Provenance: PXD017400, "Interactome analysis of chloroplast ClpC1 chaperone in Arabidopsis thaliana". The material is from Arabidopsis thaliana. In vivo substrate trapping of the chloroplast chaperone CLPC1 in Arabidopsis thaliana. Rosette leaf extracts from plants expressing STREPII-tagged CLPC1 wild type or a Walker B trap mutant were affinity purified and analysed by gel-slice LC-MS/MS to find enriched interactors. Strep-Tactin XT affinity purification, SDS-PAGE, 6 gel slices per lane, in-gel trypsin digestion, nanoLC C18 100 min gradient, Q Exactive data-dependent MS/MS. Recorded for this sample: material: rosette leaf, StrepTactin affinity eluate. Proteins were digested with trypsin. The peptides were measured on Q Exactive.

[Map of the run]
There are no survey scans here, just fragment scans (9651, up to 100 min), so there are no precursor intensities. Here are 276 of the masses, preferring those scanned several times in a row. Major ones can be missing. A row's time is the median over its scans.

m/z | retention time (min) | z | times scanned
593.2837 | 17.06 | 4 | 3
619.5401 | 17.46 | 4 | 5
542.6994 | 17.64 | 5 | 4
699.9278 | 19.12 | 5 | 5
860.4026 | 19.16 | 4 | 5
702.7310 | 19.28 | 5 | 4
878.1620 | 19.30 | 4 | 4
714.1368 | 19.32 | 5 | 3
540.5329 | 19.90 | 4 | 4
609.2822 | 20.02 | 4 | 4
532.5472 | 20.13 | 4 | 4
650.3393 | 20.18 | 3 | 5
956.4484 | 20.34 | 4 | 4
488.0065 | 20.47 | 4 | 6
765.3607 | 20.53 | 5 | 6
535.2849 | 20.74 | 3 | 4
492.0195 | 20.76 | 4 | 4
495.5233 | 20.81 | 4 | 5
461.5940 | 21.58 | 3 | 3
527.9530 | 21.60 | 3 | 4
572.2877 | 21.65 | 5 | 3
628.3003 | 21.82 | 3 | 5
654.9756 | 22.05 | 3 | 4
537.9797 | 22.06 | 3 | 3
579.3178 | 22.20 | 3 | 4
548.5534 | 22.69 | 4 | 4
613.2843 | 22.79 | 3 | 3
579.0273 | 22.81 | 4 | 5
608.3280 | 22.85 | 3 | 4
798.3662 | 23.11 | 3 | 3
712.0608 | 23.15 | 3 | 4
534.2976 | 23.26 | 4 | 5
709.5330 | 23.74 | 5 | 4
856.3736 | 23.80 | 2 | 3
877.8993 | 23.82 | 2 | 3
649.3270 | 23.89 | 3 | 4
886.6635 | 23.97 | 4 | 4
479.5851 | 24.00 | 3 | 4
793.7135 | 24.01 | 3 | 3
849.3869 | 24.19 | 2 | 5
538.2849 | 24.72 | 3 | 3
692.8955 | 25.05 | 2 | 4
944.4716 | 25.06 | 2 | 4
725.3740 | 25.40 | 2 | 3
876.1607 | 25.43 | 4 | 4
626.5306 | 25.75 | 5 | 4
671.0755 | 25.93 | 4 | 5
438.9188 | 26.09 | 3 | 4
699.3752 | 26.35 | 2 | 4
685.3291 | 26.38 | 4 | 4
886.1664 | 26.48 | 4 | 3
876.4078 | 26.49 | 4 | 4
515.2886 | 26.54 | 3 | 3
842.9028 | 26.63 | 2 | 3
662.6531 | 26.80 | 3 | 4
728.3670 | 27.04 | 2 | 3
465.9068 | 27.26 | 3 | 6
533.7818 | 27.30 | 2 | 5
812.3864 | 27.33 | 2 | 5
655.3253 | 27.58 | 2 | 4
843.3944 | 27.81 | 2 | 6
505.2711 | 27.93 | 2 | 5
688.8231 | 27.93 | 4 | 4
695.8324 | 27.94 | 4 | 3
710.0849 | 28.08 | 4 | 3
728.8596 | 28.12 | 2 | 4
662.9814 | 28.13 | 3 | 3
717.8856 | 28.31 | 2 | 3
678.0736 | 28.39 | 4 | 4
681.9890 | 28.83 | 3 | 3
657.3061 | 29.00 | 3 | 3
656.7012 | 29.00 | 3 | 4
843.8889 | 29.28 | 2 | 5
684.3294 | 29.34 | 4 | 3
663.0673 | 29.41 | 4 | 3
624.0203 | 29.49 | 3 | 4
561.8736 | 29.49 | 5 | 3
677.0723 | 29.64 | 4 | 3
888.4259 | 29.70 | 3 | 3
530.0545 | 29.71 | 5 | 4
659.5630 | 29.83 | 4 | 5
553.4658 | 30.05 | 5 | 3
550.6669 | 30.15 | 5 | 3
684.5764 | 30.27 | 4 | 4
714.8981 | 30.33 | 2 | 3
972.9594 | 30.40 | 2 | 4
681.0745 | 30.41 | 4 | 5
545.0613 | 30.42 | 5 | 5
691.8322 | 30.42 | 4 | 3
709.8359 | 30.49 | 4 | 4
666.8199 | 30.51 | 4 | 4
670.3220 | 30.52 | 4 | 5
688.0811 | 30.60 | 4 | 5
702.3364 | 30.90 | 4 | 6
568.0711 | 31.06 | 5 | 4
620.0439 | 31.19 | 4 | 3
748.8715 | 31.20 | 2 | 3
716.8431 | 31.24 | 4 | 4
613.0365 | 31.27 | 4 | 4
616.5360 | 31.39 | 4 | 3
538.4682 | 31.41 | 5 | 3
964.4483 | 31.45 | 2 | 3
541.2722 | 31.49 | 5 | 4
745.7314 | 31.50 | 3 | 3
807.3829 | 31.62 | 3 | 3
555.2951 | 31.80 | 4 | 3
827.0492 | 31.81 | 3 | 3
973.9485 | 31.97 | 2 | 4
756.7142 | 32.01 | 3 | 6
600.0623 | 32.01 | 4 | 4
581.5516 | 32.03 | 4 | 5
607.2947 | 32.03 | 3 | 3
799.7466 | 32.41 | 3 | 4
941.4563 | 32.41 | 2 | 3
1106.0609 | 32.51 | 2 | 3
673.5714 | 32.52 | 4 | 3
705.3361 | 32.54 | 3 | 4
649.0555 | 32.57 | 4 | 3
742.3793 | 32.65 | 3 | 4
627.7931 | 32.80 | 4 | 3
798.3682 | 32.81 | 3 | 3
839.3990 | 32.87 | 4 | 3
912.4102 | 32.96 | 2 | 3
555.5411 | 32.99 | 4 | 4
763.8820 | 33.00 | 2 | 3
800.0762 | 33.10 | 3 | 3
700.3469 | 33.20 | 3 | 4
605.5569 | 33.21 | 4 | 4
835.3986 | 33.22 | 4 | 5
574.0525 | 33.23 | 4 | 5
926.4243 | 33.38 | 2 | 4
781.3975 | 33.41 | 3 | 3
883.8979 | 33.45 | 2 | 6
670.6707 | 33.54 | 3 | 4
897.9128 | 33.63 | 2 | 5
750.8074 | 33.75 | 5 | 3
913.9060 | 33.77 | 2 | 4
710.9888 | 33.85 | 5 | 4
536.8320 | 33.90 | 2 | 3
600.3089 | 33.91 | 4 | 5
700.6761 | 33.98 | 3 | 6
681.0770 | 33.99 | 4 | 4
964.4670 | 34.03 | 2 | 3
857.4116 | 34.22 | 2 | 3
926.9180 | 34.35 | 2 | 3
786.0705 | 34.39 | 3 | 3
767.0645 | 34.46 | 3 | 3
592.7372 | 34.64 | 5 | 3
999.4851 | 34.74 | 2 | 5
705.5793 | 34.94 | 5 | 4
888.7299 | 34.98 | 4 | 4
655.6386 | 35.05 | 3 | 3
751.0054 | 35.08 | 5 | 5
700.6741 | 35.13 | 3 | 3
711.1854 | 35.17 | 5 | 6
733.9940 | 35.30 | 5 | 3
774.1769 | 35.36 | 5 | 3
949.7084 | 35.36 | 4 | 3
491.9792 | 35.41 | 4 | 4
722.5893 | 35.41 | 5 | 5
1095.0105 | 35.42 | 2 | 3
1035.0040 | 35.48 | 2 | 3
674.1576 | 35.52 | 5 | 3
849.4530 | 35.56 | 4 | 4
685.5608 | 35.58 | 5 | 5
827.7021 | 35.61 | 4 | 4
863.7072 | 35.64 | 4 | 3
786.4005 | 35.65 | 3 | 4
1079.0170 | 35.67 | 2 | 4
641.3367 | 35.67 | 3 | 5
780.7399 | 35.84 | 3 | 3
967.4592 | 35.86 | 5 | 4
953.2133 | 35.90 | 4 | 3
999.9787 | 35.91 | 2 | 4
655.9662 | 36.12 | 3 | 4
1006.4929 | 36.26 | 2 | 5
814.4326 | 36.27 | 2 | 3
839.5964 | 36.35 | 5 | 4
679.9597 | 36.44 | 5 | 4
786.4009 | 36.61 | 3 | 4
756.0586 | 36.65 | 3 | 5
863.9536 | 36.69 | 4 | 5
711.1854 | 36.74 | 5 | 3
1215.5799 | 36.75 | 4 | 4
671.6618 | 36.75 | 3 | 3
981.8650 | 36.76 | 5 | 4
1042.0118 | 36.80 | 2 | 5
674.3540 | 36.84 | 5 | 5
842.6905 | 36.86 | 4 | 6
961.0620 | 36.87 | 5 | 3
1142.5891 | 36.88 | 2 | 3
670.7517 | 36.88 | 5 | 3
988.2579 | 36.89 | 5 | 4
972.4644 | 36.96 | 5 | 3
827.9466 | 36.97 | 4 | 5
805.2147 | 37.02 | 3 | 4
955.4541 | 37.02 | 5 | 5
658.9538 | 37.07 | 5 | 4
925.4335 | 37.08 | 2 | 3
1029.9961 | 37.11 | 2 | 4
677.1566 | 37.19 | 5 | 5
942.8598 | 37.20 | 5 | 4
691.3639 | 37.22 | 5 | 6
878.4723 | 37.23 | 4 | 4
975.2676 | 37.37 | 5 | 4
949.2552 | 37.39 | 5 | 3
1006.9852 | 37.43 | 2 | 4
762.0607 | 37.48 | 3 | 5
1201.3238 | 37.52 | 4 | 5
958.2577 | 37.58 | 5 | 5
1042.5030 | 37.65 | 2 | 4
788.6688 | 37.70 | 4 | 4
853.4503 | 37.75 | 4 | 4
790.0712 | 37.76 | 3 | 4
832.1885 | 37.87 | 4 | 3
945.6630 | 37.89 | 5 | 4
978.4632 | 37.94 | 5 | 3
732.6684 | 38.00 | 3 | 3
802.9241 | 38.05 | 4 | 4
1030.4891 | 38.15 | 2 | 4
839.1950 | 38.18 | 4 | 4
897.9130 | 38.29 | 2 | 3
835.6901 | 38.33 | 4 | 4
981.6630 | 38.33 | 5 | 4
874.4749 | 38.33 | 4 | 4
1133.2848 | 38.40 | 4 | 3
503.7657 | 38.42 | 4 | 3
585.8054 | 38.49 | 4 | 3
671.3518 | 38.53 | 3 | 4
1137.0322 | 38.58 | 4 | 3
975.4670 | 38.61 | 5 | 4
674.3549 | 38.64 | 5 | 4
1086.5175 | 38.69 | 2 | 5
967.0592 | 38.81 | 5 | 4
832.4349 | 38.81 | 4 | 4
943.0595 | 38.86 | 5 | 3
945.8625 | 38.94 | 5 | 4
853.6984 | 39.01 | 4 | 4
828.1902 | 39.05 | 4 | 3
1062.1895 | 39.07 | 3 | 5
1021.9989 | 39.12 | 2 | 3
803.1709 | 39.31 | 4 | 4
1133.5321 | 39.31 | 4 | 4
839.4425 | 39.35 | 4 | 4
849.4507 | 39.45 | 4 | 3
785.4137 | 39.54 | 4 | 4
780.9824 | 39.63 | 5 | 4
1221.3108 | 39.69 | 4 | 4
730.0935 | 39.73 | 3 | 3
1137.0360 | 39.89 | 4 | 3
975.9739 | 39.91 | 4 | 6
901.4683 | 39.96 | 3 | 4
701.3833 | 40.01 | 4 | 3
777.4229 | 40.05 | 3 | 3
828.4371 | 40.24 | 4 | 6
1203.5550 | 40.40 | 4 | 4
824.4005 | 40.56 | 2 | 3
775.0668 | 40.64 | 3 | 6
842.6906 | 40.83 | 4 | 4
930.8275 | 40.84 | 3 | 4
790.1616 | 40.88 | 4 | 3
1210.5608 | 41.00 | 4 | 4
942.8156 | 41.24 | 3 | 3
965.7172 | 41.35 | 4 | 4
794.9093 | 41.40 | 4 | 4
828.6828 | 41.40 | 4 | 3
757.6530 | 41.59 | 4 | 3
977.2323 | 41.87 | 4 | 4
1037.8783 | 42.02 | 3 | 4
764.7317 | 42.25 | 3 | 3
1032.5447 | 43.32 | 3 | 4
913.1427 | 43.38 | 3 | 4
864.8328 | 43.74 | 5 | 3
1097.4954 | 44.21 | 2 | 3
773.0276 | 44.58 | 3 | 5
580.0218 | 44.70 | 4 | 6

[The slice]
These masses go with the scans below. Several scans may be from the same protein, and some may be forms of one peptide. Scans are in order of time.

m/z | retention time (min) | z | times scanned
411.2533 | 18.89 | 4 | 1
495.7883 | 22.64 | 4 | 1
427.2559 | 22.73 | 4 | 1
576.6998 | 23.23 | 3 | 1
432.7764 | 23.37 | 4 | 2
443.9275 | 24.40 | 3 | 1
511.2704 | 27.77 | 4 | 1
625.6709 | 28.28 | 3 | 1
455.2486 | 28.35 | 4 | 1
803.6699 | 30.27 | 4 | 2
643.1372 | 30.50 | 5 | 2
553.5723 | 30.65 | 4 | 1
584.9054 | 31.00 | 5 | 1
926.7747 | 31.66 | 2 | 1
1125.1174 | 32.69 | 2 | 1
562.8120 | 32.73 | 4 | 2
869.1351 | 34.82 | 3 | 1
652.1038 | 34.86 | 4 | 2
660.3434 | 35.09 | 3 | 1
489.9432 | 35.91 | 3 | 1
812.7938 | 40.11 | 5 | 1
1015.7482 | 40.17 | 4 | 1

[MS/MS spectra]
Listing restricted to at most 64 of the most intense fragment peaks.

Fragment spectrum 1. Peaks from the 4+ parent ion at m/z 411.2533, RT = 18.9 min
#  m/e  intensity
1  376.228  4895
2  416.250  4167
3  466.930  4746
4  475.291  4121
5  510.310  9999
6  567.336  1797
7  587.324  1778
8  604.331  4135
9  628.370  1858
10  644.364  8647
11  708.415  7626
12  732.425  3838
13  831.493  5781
Sequence: ILKDNKVVKEVTGAK - 0.99
From: Thioredoxin F1, chloroplastic (At3g02730, Q9XFH8) (or a close relative)
Fragment annotation: 416.250 is y8++ | 475.291 is y5 | 510.310 is y14+++ | 604.331 is y6 | 644.364 is y12++ | 708.415 is y13++ | 732.425 is y7 | 831.493 is y8

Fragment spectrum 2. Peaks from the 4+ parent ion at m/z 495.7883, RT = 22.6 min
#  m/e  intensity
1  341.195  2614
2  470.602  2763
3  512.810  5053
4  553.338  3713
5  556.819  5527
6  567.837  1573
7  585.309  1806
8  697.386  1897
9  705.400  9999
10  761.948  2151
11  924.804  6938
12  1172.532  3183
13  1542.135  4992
Sequence: EISKIPSLSEKWKIHGK - 0.90
From: Small ribosomal subunit protein uS14c (rps14, P56804)
Fragment annotation: 341.195 is y3 | 470.602 is y12+++ | 553.338 is b5-H2O | 556.819 is y9++ | 705.400 is y12++ | 761.948 is y13++

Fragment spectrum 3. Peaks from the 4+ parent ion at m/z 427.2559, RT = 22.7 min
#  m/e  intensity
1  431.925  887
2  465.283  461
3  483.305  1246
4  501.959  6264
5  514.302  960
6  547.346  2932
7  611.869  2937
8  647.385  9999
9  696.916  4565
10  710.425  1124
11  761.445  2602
Sequence: AIEVAEKVRPVPEIR - 0.99
From: Large ribosomal subunit protein bL19cz (At4g17560, Q8W463)
Fragment annotation: 431.925 is y11+++ | 483.305 is y8++ | 514.302 is y4 | 547.346 is y9++ | 611.869 is y10++ | 647.385 is y11++ | 696.916 is y12++ | 710.425 is y6 | 761.445 is y13++

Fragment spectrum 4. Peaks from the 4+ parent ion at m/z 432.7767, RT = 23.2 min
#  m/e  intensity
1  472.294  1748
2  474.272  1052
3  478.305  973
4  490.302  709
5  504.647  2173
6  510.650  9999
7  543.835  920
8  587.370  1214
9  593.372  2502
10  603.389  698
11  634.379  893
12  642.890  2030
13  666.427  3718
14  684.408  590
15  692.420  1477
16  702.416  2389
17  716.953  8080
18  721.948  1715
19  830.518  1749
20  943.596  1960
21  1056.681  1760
Sequence: VVPTFKILKDNKVVK - 0.99
From: Thioredoxin F1, chloroplastic (At3g02730, Q9XFH8) (or a close relative)
Fragment annotation: 472.294 is y8++ | 474.272 is int(PTFK) | 478.305 is y12+++ | 490.302 is int(TFKI) | 510.650 is y13+++ | 666.427 is y11++ | 684.408 is y6-H2O | 692.420 is b12++ | 702.416 is y6 | 716.953 is y12++ | 830.518 is y7 | 943.596 is y8 | 1056.681 is y9

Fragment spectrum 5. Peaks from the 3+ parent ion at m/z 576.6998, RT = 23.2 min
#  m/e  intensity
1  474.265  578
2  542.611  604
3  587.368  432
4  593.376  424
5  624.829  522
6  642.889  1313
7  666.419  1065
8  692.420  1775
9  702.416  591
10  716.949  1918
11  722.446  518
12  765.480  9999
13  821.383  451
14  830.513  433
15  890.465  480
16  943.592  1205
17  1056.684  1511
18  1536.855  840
Same neutral mass as scan 4, in a different charge state and at about the same time. The peaks in common include scan 4's b12++, y6, y7, y8, y9, y11++ and y12++.
Sequence: VVPTFKILKDNKVVK - 0.99
From: Thioredoxin F1, chloroplastic (At3g02730, Q9XFH8) (or a close relative)
Fragment annotation: 666.419 is y11++ | 692.420 is b12++ | 702.416 is y6 | 716.949 is y12++ | 765.480 is y13++ | 830.513 is y7 | 943.592 is y8 | 1056.684 is y9

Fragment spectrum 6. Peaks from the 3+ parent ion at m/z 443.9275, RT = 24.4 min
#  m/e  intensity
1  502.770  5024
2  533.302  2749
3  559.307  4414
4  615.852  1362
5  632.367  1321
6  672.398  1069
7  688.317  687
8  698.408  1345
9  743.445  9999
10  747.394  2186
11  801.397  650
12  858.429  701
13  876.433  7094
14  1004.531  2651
Sequence: VILKEDVTDLGK - 0.99
From: Large ribosomal subunit protein bL9c (RPL9, P25864)
Fragment annotation: 502.770 is y9++ | 533.302 is y5 | 559.307 is y10++ | 615.852 is y11++ | 632.367 is y6 | 698.408 is b6 | 747.394 is y7 | 858.429 is y8-H2O | 876.433 is y8 | 1004.531 is y9

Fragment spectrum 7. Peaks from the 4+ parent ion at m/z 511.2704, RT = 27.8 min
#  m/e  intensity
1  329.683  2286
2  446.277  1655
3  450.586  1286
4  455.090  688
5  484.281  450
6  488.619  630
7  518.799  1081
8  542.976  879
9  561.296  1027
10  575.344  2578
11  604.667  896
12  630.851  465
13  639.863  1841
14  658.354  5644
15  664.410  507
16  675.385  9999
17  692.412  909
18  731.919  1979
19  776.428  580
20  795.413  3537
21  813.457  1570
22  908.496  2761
Sequence: ETGEYIAELKLHPDVTAR - 0.99
From: Large ribosomal subunit protein bL9c (RPL9, P25864)
Fragment annotation: 329.683 is y6++ | 446.277 is y4 | 450.586 is y12+++ | 518.799 is y9++ | 561.296 is y5 | 575.344 is y10++ | 604.667 is y16+++ | 630.851 is y11-H2O++ | 639.863 is y11++ | 658.354 is y6 | 675.385 is y12++ | 731.919 is y13++ | 795.413 is y7 | 813.457 is y14++ | 908.496 is y8

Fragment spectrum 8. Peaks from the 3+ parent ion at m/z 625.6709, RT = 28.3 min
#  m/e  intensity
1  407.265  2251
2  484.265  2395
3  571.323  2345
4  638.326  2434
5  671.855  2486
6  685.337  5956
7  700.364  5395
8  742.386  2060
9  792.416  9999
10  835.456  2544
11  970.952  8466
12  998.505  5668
Sequence: YKALSEK(cam)YDDVVFLK - 0.25 / YKALSE(cam)KYDDVVFLK - 0.10
The site of the modification is ambiguous.
From: Thioredoxin F1, chloroplastic (At3g02730, Q9XFH8), if the peptide is right
Fragment annotation for the first candidate: 407.265 is y3 | 685.337 is b11++ | 700.364 is y11++ | 792.416 is y13++ | 835.456 is y7 | 998.505 is y8

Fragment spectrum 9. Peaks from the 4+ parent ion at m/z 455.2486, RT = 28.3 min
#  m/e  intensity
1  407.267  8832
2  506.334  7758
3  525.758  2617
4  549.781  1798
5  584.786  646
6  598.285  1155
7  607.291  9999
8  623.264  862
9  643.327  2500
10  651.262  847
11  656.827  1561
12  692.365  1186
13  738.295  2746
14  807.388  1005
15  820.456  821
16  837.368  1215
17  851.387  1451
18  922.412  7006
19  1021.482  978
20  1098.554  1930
Sequence: YKALSEKYDDVVFLK - 0.90
From: Thioredoxin F1, chloroplastic (At3g02730, Q9XFH8)
Fragment annotation: 407.267 is y3 | 506.334 is y4 | 549.781 is b9++ | 598.285 is b10-H2O++ | 607.291 is b10++ | 656.827 is b11++ | 692.365 is b6 | 820.456 is b7 | 1098.554 is b9

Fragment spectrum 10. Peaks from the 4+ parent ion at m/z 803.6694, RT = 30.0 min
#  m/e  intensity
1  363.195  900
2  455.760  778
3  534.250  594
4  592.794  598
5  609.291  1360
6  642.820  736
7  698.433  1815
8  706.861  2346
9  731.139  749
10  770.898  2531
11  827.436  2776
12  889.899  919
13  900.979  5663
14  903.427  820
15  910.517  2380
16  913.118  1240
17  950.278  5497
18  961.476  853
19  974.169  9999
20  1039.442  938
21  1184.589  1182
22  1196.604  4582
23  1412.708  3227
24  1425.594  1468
Sequence: YKALSEKYDDVVFLKLDC(cam)NPDNRPLAK - 0.90
From: Thioredoxin F1, chloroplastic (At3g02730, Q9XFH8)
Fragment annotation: 455.760 is y8++ | 592.794 is y10++ | 698.433 is y6 | 706.861 is y12++ | 770.898 is y13++ | 827.436 is y14++ | 900.979 is y15++ | 910.517 is y8 | 974.169 is y25+++ | 1184.589 is y10 | 1196.604 is y20++ | 1412.708 is y12

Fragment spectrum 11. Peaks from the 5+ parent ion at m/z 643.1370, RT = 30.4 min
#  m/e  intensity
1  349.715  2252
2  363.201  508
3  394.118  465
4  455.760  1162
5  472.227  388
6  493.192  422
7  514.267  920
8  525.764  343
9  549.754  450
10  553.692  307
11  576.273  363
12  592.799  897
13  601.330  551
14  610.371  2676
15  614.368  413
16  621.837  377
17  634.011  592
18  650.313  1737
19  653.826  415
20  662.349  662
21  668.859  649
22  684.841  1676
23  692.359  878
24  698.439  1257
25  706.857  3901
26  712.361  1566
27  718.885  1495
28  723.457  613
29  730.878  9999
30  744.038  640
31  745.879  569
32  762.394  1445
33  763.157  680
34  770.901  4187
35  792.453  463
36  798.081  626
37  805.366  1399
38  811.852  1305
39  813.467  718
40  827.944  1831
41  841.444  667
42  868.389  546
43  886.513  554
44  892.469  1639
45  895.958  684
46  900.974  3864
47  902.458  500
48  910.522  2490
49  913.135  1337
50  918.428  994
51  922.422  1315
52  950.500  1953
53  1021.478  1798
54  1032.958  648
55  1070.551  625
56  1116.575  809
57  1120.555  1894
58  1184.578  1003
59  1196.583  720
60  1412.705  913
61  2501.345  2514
Same neutral mass as scan 10, at another charge and at about the same time. Recurring here: that scan's y8++, y10, y10++, y12, y12++, y13++, y15++ and y20++.
Sequence: YKALSEKYDDVVFLKLDC(cam)NPDNRPLAK - 0.90
From: Thioredoxin F1, chloroplastic (At3g02730, Q9XFH8)
Fragment annotation: 349.715 is y6++ | 363.201 is b3 | 455.760 is y8++ | 493.192 is int(YDDV) | 514.267 is y13+++ | 592.799 is y10++ | 634.011 is y16+++ | 650.313 is y11++ | 692.359 is b6 | 698.439 is y6 | 706.857 is y12++ | 762.394 is y13-NH3++ | 770.901 is y13++ | 798.081 is y20+++ | 813.467 is y7 | 892.469 is y15-NH3++ | 900.974 is y15++ | 910.522 is y8 | 950.500 is y16++ | 1184.578 is y10 | 1196.583 is y20++ | 1412.705 is y12

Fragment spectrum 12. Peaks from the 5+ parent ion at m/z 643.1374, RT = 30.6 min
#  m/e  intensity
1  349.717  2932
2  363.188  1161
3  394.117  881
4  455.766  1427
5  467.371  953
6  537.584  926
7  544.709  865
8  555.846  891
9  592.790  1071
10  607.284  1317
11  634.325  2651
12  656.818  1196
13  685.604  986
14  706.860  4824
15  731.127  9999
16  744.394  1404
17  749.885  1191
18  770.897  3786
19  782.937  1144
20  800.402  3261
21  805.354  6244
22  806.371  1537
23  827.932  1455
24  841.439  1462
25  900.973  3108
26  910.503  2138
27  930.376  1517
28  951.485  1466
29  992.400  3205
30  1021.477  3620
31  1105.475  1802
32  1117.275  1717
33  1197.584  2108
Same precursor as scan 11 and at about the same time. The peaks in common include scan 11's y6++, y8, y8++, y10++, y12++, y13++ and y15++.
Sequence: YKALSEKYDDVVFLKLDC(cam)NPDNRPLAK - 0.90
From: Thioredoxin F1, chloroplastic (At3g02730, Q9XFH8)
Fragment annotation: 349.717 is y6++ | 455.766 is y8++ | 592.790 is y10++ | 607.284 is b10++ | 656.818 is b11++ | 706.860 is y12++ | 770.897 is y13++ | 800.402 is b20+++ | 827.932 is b14-NH3++ | 900.973 is y15++ | 910.503 is y8

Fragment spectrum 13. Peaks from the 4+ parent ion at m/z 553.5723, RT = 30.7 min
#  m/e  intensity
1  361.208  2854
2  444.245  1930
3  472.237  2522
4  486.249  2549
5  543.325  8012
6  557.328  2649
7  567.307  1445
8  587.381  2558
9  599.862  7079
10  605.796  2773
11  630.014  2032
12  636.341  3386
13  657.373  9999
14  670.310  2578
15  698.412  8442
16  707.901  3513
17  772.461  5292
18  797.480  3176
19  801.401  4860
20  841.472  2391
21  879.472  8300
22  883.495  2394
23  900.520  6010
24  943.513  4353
Sequence: VILKEDVTDLGKQGQLLDVK - 0.99
From: Large ribosomal subunit protein bL9c (RPL9, P25864)
Fragment annotation: 361.208 is y3 | 543.325 is y10++ | 587.381 is y5 | 599.862 is y11++ | 657.373 is y12++ | 698.412 is b6 | 707.901 is y13++ | 772.461 is y7 | 797.480 is b7 | 879.472 is y16++ | 883.495 is y8-NH3 | 900.520 is y8 | 943.513 is y17++

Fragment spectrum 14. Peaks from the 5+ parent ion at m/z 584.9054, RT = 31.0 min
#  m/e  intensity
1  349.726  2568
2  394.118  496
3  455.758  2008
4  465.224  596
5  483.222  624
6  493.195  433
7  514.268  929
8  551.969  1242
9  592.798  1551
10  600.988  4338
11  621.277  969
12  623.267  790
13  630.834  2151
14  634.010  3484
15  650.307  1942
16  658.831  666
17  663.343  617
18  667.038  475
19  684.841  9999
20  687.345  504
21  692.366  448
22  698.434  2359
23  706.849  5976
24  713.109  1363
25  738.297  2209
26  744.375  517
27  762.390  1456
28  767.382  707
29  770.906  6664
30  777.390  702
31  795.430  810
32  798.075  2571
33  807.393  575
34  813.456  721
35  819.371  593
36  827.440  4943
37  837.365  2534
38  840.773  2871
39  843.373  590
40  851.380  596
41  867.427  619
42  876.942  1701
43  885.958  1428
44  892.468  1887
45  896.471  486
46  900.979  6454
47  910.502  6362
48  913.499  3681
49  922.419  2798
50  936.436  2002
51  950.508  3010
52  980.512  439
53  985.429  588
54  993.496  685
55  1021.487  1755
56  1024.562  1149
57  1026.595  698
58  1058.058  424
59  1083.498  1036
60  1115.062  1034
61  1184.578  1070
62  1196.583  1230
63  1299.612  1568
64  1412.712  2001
Against scan 10, the neutral mass is about 291.16 Da lighter. Recurring here: scan 10's y10, y10++, y12, y12++, y13++, y14++, y15++ and y20++.
Sequence: ALSEKYDDVVFLKLDC(cam)NPDNRPLAK - 0.99
From: Thioredoxin F1, chloroplastic (At3g02730, Q9XFH8)
Fragment annotation: 455.758 is y8++ | 493.195 is int(YDDV) | 514.268 is y13+++ | 551.969 is y14+++ | 592.798 is y10++ | 600.988 is y15+++ | 634.010 is y16+++ | 650.307 is y11++ | 667.038 is y17+++ | 692.366 is b6 | 698.434 is y6 | 706.849 is y12++ | 762.390 is y13-NH3++ | 770.906 is y13++ | 798.075 is y20+++ | 807.393 is b7 | 813.456 is y7 | 827.440 is y14++ | 840.773 is y21+++ | 892.468 is y15-NH3++ | 900.979 is y15++ | 910.502 is y8 | 922.419 is b8 | 950.508 is y16++ | 993.496 is a9 | 1021.487 is b9 | 1024.562 is y9 | 1115.062 is y19++ | 1184.578 is y10 | 1196.583 is y20++ | 1299.612 is y11 | 1412.712 is y12

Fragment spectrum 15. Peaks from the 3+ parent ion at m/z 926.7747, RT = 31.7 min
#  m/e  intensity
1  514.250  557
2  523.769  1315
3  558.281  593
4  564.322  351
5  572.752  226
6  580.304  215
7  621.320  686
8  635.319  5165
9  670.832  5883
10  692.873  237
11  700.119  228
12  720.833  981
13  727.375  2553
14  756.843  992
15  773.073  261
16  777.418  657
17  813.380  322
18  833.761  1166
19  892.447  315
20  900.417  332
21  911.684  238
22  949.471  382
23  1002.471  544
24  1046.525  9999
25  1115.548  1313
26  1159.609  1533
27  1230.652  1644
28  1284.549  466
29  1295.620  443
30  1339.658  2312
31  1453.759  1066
Sequence: none found

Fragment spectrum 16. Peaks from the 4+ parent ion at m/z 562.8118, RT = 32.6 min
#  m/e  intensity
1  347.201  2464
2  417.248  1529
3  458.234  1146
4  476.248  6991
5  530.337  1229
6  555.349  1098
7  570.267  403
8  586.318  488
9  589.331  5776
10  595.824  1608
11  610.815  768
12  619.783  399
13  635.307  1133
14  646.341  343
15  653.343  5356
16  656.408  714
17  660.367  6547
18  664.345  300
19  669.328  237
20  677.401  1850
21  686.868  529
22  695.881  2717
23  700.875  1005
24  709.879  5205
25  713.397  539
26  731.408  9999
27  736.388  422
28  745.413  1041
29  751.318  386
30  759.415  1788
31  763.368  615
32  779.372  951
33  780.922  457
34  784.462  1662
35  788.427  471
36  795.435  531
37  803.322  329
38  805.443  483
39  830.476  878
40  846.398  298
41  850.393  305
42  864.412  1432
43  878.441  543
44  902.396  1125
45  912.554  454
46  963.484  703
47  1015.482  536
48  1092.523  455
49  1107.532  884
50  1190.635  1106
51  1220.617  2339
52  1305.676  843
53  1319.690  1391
Sequence: VVKEVTGAKYDDLVAAIETAR - 0.99
From: Thioredoxin F1, chloroplastic (At3g02730, Q9XFH8)
Fragment annotation: 347.201 is y3 | 458.234 is y4-H2O | 476.248 is y4 | 555.349 is b5 | 589.331 is y5 | 595.824 is b11++ | 653.343 is b12++ | 656.408 is b6 | 660.367 is y6 | 700.875 is b13-H2O++ | 709.879 is b13++ | 713.397 is y7-H2O | 731.408 is y7 | 759.415 is b14++ | 784.462 is b8 | 830.476 is y8 | 912.554 is b9 | 1190.635 is b11 | 1305.676 is b12

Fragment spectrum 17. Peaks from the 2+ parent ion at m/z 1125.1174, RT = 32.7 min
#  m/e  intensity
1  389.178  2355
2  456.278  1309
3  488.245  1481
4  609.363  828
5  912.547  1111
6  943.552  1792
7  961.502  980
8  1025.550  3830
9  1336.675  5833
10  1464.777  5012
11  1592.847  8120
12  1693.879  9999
Sequence: VVKEVTGAKYDDLVAAIETAR isolated at M+1 - 0.90
From: Thioredoxin F1, chloroplastic (At3g02730, Q9XFH8)
Fragment annotation: 456.278 is b4 | 912.547 is b9 | 943.552 is y9 | 961.502 is y18++ | 1025.550 is y19++ | 1336.675 is y12 | 1464.777 is y13 | 1592.847 is y15 | 1693.879 is y16

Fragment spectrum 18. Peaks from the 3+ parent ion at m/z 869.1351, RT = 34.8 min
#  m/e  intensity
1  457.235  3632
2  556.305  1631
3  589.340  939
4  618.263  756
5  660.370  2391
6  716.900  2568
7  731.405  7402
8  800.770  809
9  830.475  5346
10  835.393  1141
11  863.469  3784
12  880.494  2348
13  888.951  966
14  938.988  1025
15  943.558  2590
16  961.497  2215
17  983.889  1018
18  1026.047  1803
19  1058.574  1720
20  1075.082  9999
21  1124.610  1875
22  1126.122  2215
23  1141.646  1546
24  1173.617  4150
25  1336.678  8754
Against scan 16, this peptide measures about 357.17 Da heavier. Shared peaks include scan 16's y5, y6, y7 and y8.
Sequence: DNKVVKEVTGAKYDDLVAAIETAR - 0.99
From: Thioredoxin F1, chloroplastic (At3g02730, Q9XFH8)
Fragment annotation: 457.235 is b4 | 556.305 is b5 | 589.340 is y5 | 660.370 is y6 | 716.900 is b13++ | 731.405 is y7 | 830.475 is y8 | 863.469 is precursor-NH3+++ | 943.558 is y9 | 961.497 is y18++ | 1058.574 is y10 | 1075.082 is y20++ | 1124.610 is y21++ | 1173.617 is y11 | 1336.678 is y12

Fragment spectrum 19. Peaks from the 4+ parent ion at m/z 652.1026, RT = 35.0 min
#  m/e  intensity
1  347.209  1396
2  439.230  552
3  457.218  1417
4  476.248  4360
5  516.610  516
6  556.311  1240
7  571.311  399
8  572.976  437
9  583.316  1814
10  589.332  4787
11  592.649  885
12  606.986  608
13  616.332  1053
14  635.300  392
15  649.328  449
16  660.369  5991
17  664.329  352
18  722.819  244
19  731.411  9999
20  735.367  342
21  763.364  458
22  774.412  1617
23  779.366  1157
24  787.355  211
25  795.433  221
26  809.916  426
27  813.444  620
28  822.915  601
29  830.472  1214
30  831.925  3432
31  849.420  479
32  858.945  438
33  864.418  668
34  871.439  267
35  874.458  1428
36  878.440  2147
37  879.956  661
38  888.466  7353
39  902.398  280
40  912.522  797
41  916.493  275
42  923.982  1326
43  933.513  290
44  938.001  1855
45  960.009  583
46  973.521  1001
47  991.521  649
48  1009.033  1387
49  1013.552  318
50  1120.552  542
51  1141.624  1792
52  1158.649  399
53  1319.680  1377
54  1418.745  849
Same neutral mass as scan 18, in a different charge state and at about the same time. Recurring here: that scan's b5, y5, y6, y7 and y8.
Sequence: DNKVVKEVTGAKYDDLVAAIETAR - 0.99
From: Thioredoxin F1, chloroplastic (At3g02730, Q9XFH8)
Fragment annotation: 347.209 is y3 | 439.230 is b4-H2O | 476.248 is y4 | 516.610 is b14+++ | 556.311 is b5 | 571.311 is b11++ | 589.332 is y5 | 592.649 is b16+++ | 660.369 is y6 | 731.411 is y7 | 774.412 is b14++ | 795.433 is b7-H2O | 813.444 is b7 | 822.915 is b15-H2O++ | 830.472 is y8 | 831.925 is b15++ | 879.956 is b16-NH3++ | 888.466 is b16++ | 912.522 is b8 | 938.001 is b17++ | 973.521 is b18++ | 1009.033 is b19++ | 1013.552 is b9 | 1141.624 is b11

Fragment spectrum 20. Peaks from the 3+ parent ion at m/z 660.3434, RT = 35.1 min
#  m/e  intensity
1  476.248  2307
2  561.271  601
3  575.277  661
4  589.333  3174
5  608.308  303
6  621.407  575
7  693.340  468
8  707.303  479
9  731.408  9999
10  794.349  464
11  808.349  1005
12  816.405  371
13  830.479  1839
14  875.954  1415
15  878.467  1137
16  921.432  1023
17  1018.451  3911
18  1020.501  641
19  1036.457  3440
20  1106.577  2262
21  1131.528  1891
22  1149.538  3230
Sequence: EVTGAK(cam)YDDLVAAIETAR - 0.25 / EVTGAKYD(cam)DLVAAIETAR - 0.10
The site of the modification is ambiguous.
From: Thioredoxin F1, chloroplastic (At3g02730, Q9XFH8), if the peptide is right
Fragment annotation for the first candidate: 476.248 is y4 | 575.277 is b10++ | 589.333 is y5 | 731.408 is y7 | 830.479 is y8 | 875.954 is y16++ | 921.432 is b8 | 1018.451 is b9-H2O | 1036.457 is b9 | 1131.528 is b10-H2O | 1149.538 is b10

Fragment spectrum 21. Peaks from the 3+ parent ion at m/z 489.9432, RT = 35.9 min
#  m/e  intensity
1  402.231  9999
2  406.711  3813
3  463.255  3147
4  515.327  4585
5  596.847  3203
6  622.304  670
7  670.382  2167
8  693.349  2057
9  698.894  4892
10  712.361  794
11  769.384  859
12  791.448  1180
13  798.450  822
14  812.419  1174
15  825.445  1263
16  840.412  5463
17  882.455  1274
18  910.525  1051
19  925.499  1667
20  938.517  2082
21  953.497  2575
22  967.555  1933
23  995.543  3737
Sequence: AGFFRNFLLPTGK - 0.99
From: Large ribosomal subunit protein bL9c (RPL9, P25864)
Fragment annotation: 402.231 is y4 | 515.327 is y5 | 596.847 is y10++ | 670.382 is y11++ | 693.349 is b6 | 698.894 is y12++ | 812.419 is a7 | 840.412 is b7 | 953.497 is b8

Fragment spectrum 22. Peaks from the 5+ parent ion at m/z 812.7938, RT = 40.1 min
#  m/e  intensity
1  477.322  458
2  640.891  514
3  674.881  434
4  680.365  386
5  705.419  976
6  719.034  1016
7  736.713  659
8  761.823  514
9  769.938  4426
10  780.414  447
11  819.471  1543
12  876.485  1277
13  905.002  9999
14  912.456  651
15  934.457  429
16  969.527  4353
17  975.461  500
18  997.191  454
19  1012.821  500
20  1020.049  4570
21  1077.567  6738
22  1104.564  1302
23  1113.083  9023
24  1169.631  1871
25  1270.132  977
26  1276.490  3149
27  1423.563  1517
Sequence: AEEGNTEAESEEFVAEIADTEGNVEEVVEAKPTRKPR - 0.90
From: Large ribosomal subunit protein bL19cz (At4g17560, Q8W463)
Fragment annotation: 640.891 is y11++ | 680.365 is y18+++ | 705.419 is y12++ | 769.938 is y13++ | 819.471 is y14++ | 876.485 is y15++ | 905.002 is y16++ | 969.527 is y17++ | 1020.049 is y18++ | 1077.567 is y19++ | 1104.564 is y20-NH3++ | 1113.083 is y20++ | 1169.631 is y21++ | 1276.490 is b12 | 1423.563 is b13

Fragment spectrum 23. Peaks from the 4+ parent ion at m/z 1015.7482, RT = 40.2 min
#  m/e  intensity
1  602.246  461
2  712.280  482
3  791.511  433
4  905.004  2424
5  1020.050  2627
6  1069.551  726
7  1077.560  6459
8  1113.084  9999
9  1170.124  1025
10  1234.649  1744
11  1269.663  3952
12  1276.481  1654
Same neutral mass as scan 22, in a different charge state and at about the same time. Shared peaks include that scan's b12, y16++, y18++, y19++ and y20++.
Sequence: AEEGNTEAESEEFVAEIADTEGNVEEVVEAKPTRKPR - 0.60
From: Large ribosomal subunit protein bL19cz (At4g17560, Q8W463), if the peptide is right
Fragment annotation: 602.246 is b6 | 905.004 is y16++ | 1020.050 is y18++ | 1077.560 is y19++ | 1113.084 is y20++ | 1269.663 is y23++ | 1276.481 is b12

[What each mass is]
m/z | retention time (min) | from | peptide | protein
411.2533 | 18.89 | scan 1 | ILKDNKVVKEVTGAK | At3g02730 (or a close relative)
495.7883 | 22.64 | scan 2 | EISKIPSLSEKWKIHGK | rps14
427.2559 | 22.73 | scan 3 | AIEVAEKVRPVPEIR | At4g17560
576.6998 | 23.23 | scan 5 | VVPTFKILKDNKVVK | At3g02730 (or a close relative)
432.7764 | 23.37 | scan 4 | VVPTFKILKDNKVVK | At3g02730 (or a close relative)
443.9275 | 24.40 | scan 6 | VILKEDVTDLGK | RPL9
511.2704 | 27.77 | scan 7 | ETGEYIAELKLHPDVTAR | RPL9
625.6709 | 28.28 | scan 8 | YKALSEK(cam)YDDVVFLK (only a guess) | At3g02730, if the peptide is right
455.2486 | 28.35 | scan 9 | YKALSEKYDDVVFLK | At3g02730
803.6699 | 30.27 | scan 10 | YKALSEKYDDVVFLKLDC(cam)NPDNRPLAK | At3g02730
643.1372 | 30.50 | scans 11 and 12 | YKALSEKYDDVVFLKLDC(cam)NPDNRPLAK | At3g02730
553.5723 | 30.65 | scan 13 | VILKEDVTDLGKQGQLLDVK | RPL9
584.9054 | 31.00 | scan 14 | ALSEKYDDVVFLKLDC(cam)NPDNRPLAK | At3g02730
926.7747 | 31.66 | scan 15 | unlabelled | -
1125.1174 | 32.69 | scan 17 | VVKEVTGAKYDDLVAAIETAR isolated at M+1 | At3g02730
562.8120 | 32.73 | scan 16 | VVKEVTGAKYDDLVAAIETAR | At3g02730
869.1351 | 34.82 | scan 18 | DNKVVKEVTGAKYDDLVAAIETAR | At3g02730
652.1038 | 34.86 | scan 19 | DNKVVKEVTGAKYDDLVAAIETAR | At3g02730
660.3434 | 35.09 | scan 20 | EVTGAK(cam)YDDLVAAIETAR (only a guess) | At3g02730, if the peptide is right
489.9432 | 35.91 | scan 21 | AGFFRNFLLPTGK | RPL9
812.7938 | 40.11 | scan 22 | AEEGNTEAESEEFVAEIADTEGNVEEVVEAKPTRKPR | At4g17560
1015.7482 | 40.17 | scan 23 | AEEGNTEAESEEFVAEIADTEGNVEEVVEAKPTRKPR (uncertain) | At4g17560, if the peptide is right

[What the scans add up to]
- Scans 1, 4, 5, 9, 10, 11, 12, 14, 16, 17, 18 and 19: 7 peptides of Thioredoxin F1, chloroplastic (At3g02730, Q9XFH8). These scans cover residues 109-135 and 141-173 of its 178 residues. 2 of the peptides could also come from a close relative. Scans 8 and 20 may belong here too.
- Scans 3 and 22: 2 peptides of Large ribosomal subunit protein bL19cz (At4g17560, Q8W463). These scans cover residues 72-108 and 122-136 of its 225 residues. Scan 23 may belong here too.
- Scans 6, 7, 13 and 21: 4 peptides of Large ribosomal subunit protein bL9c (RPL9, P25864). These scans cover residues 52-84 and 172-189 of its 197 residues.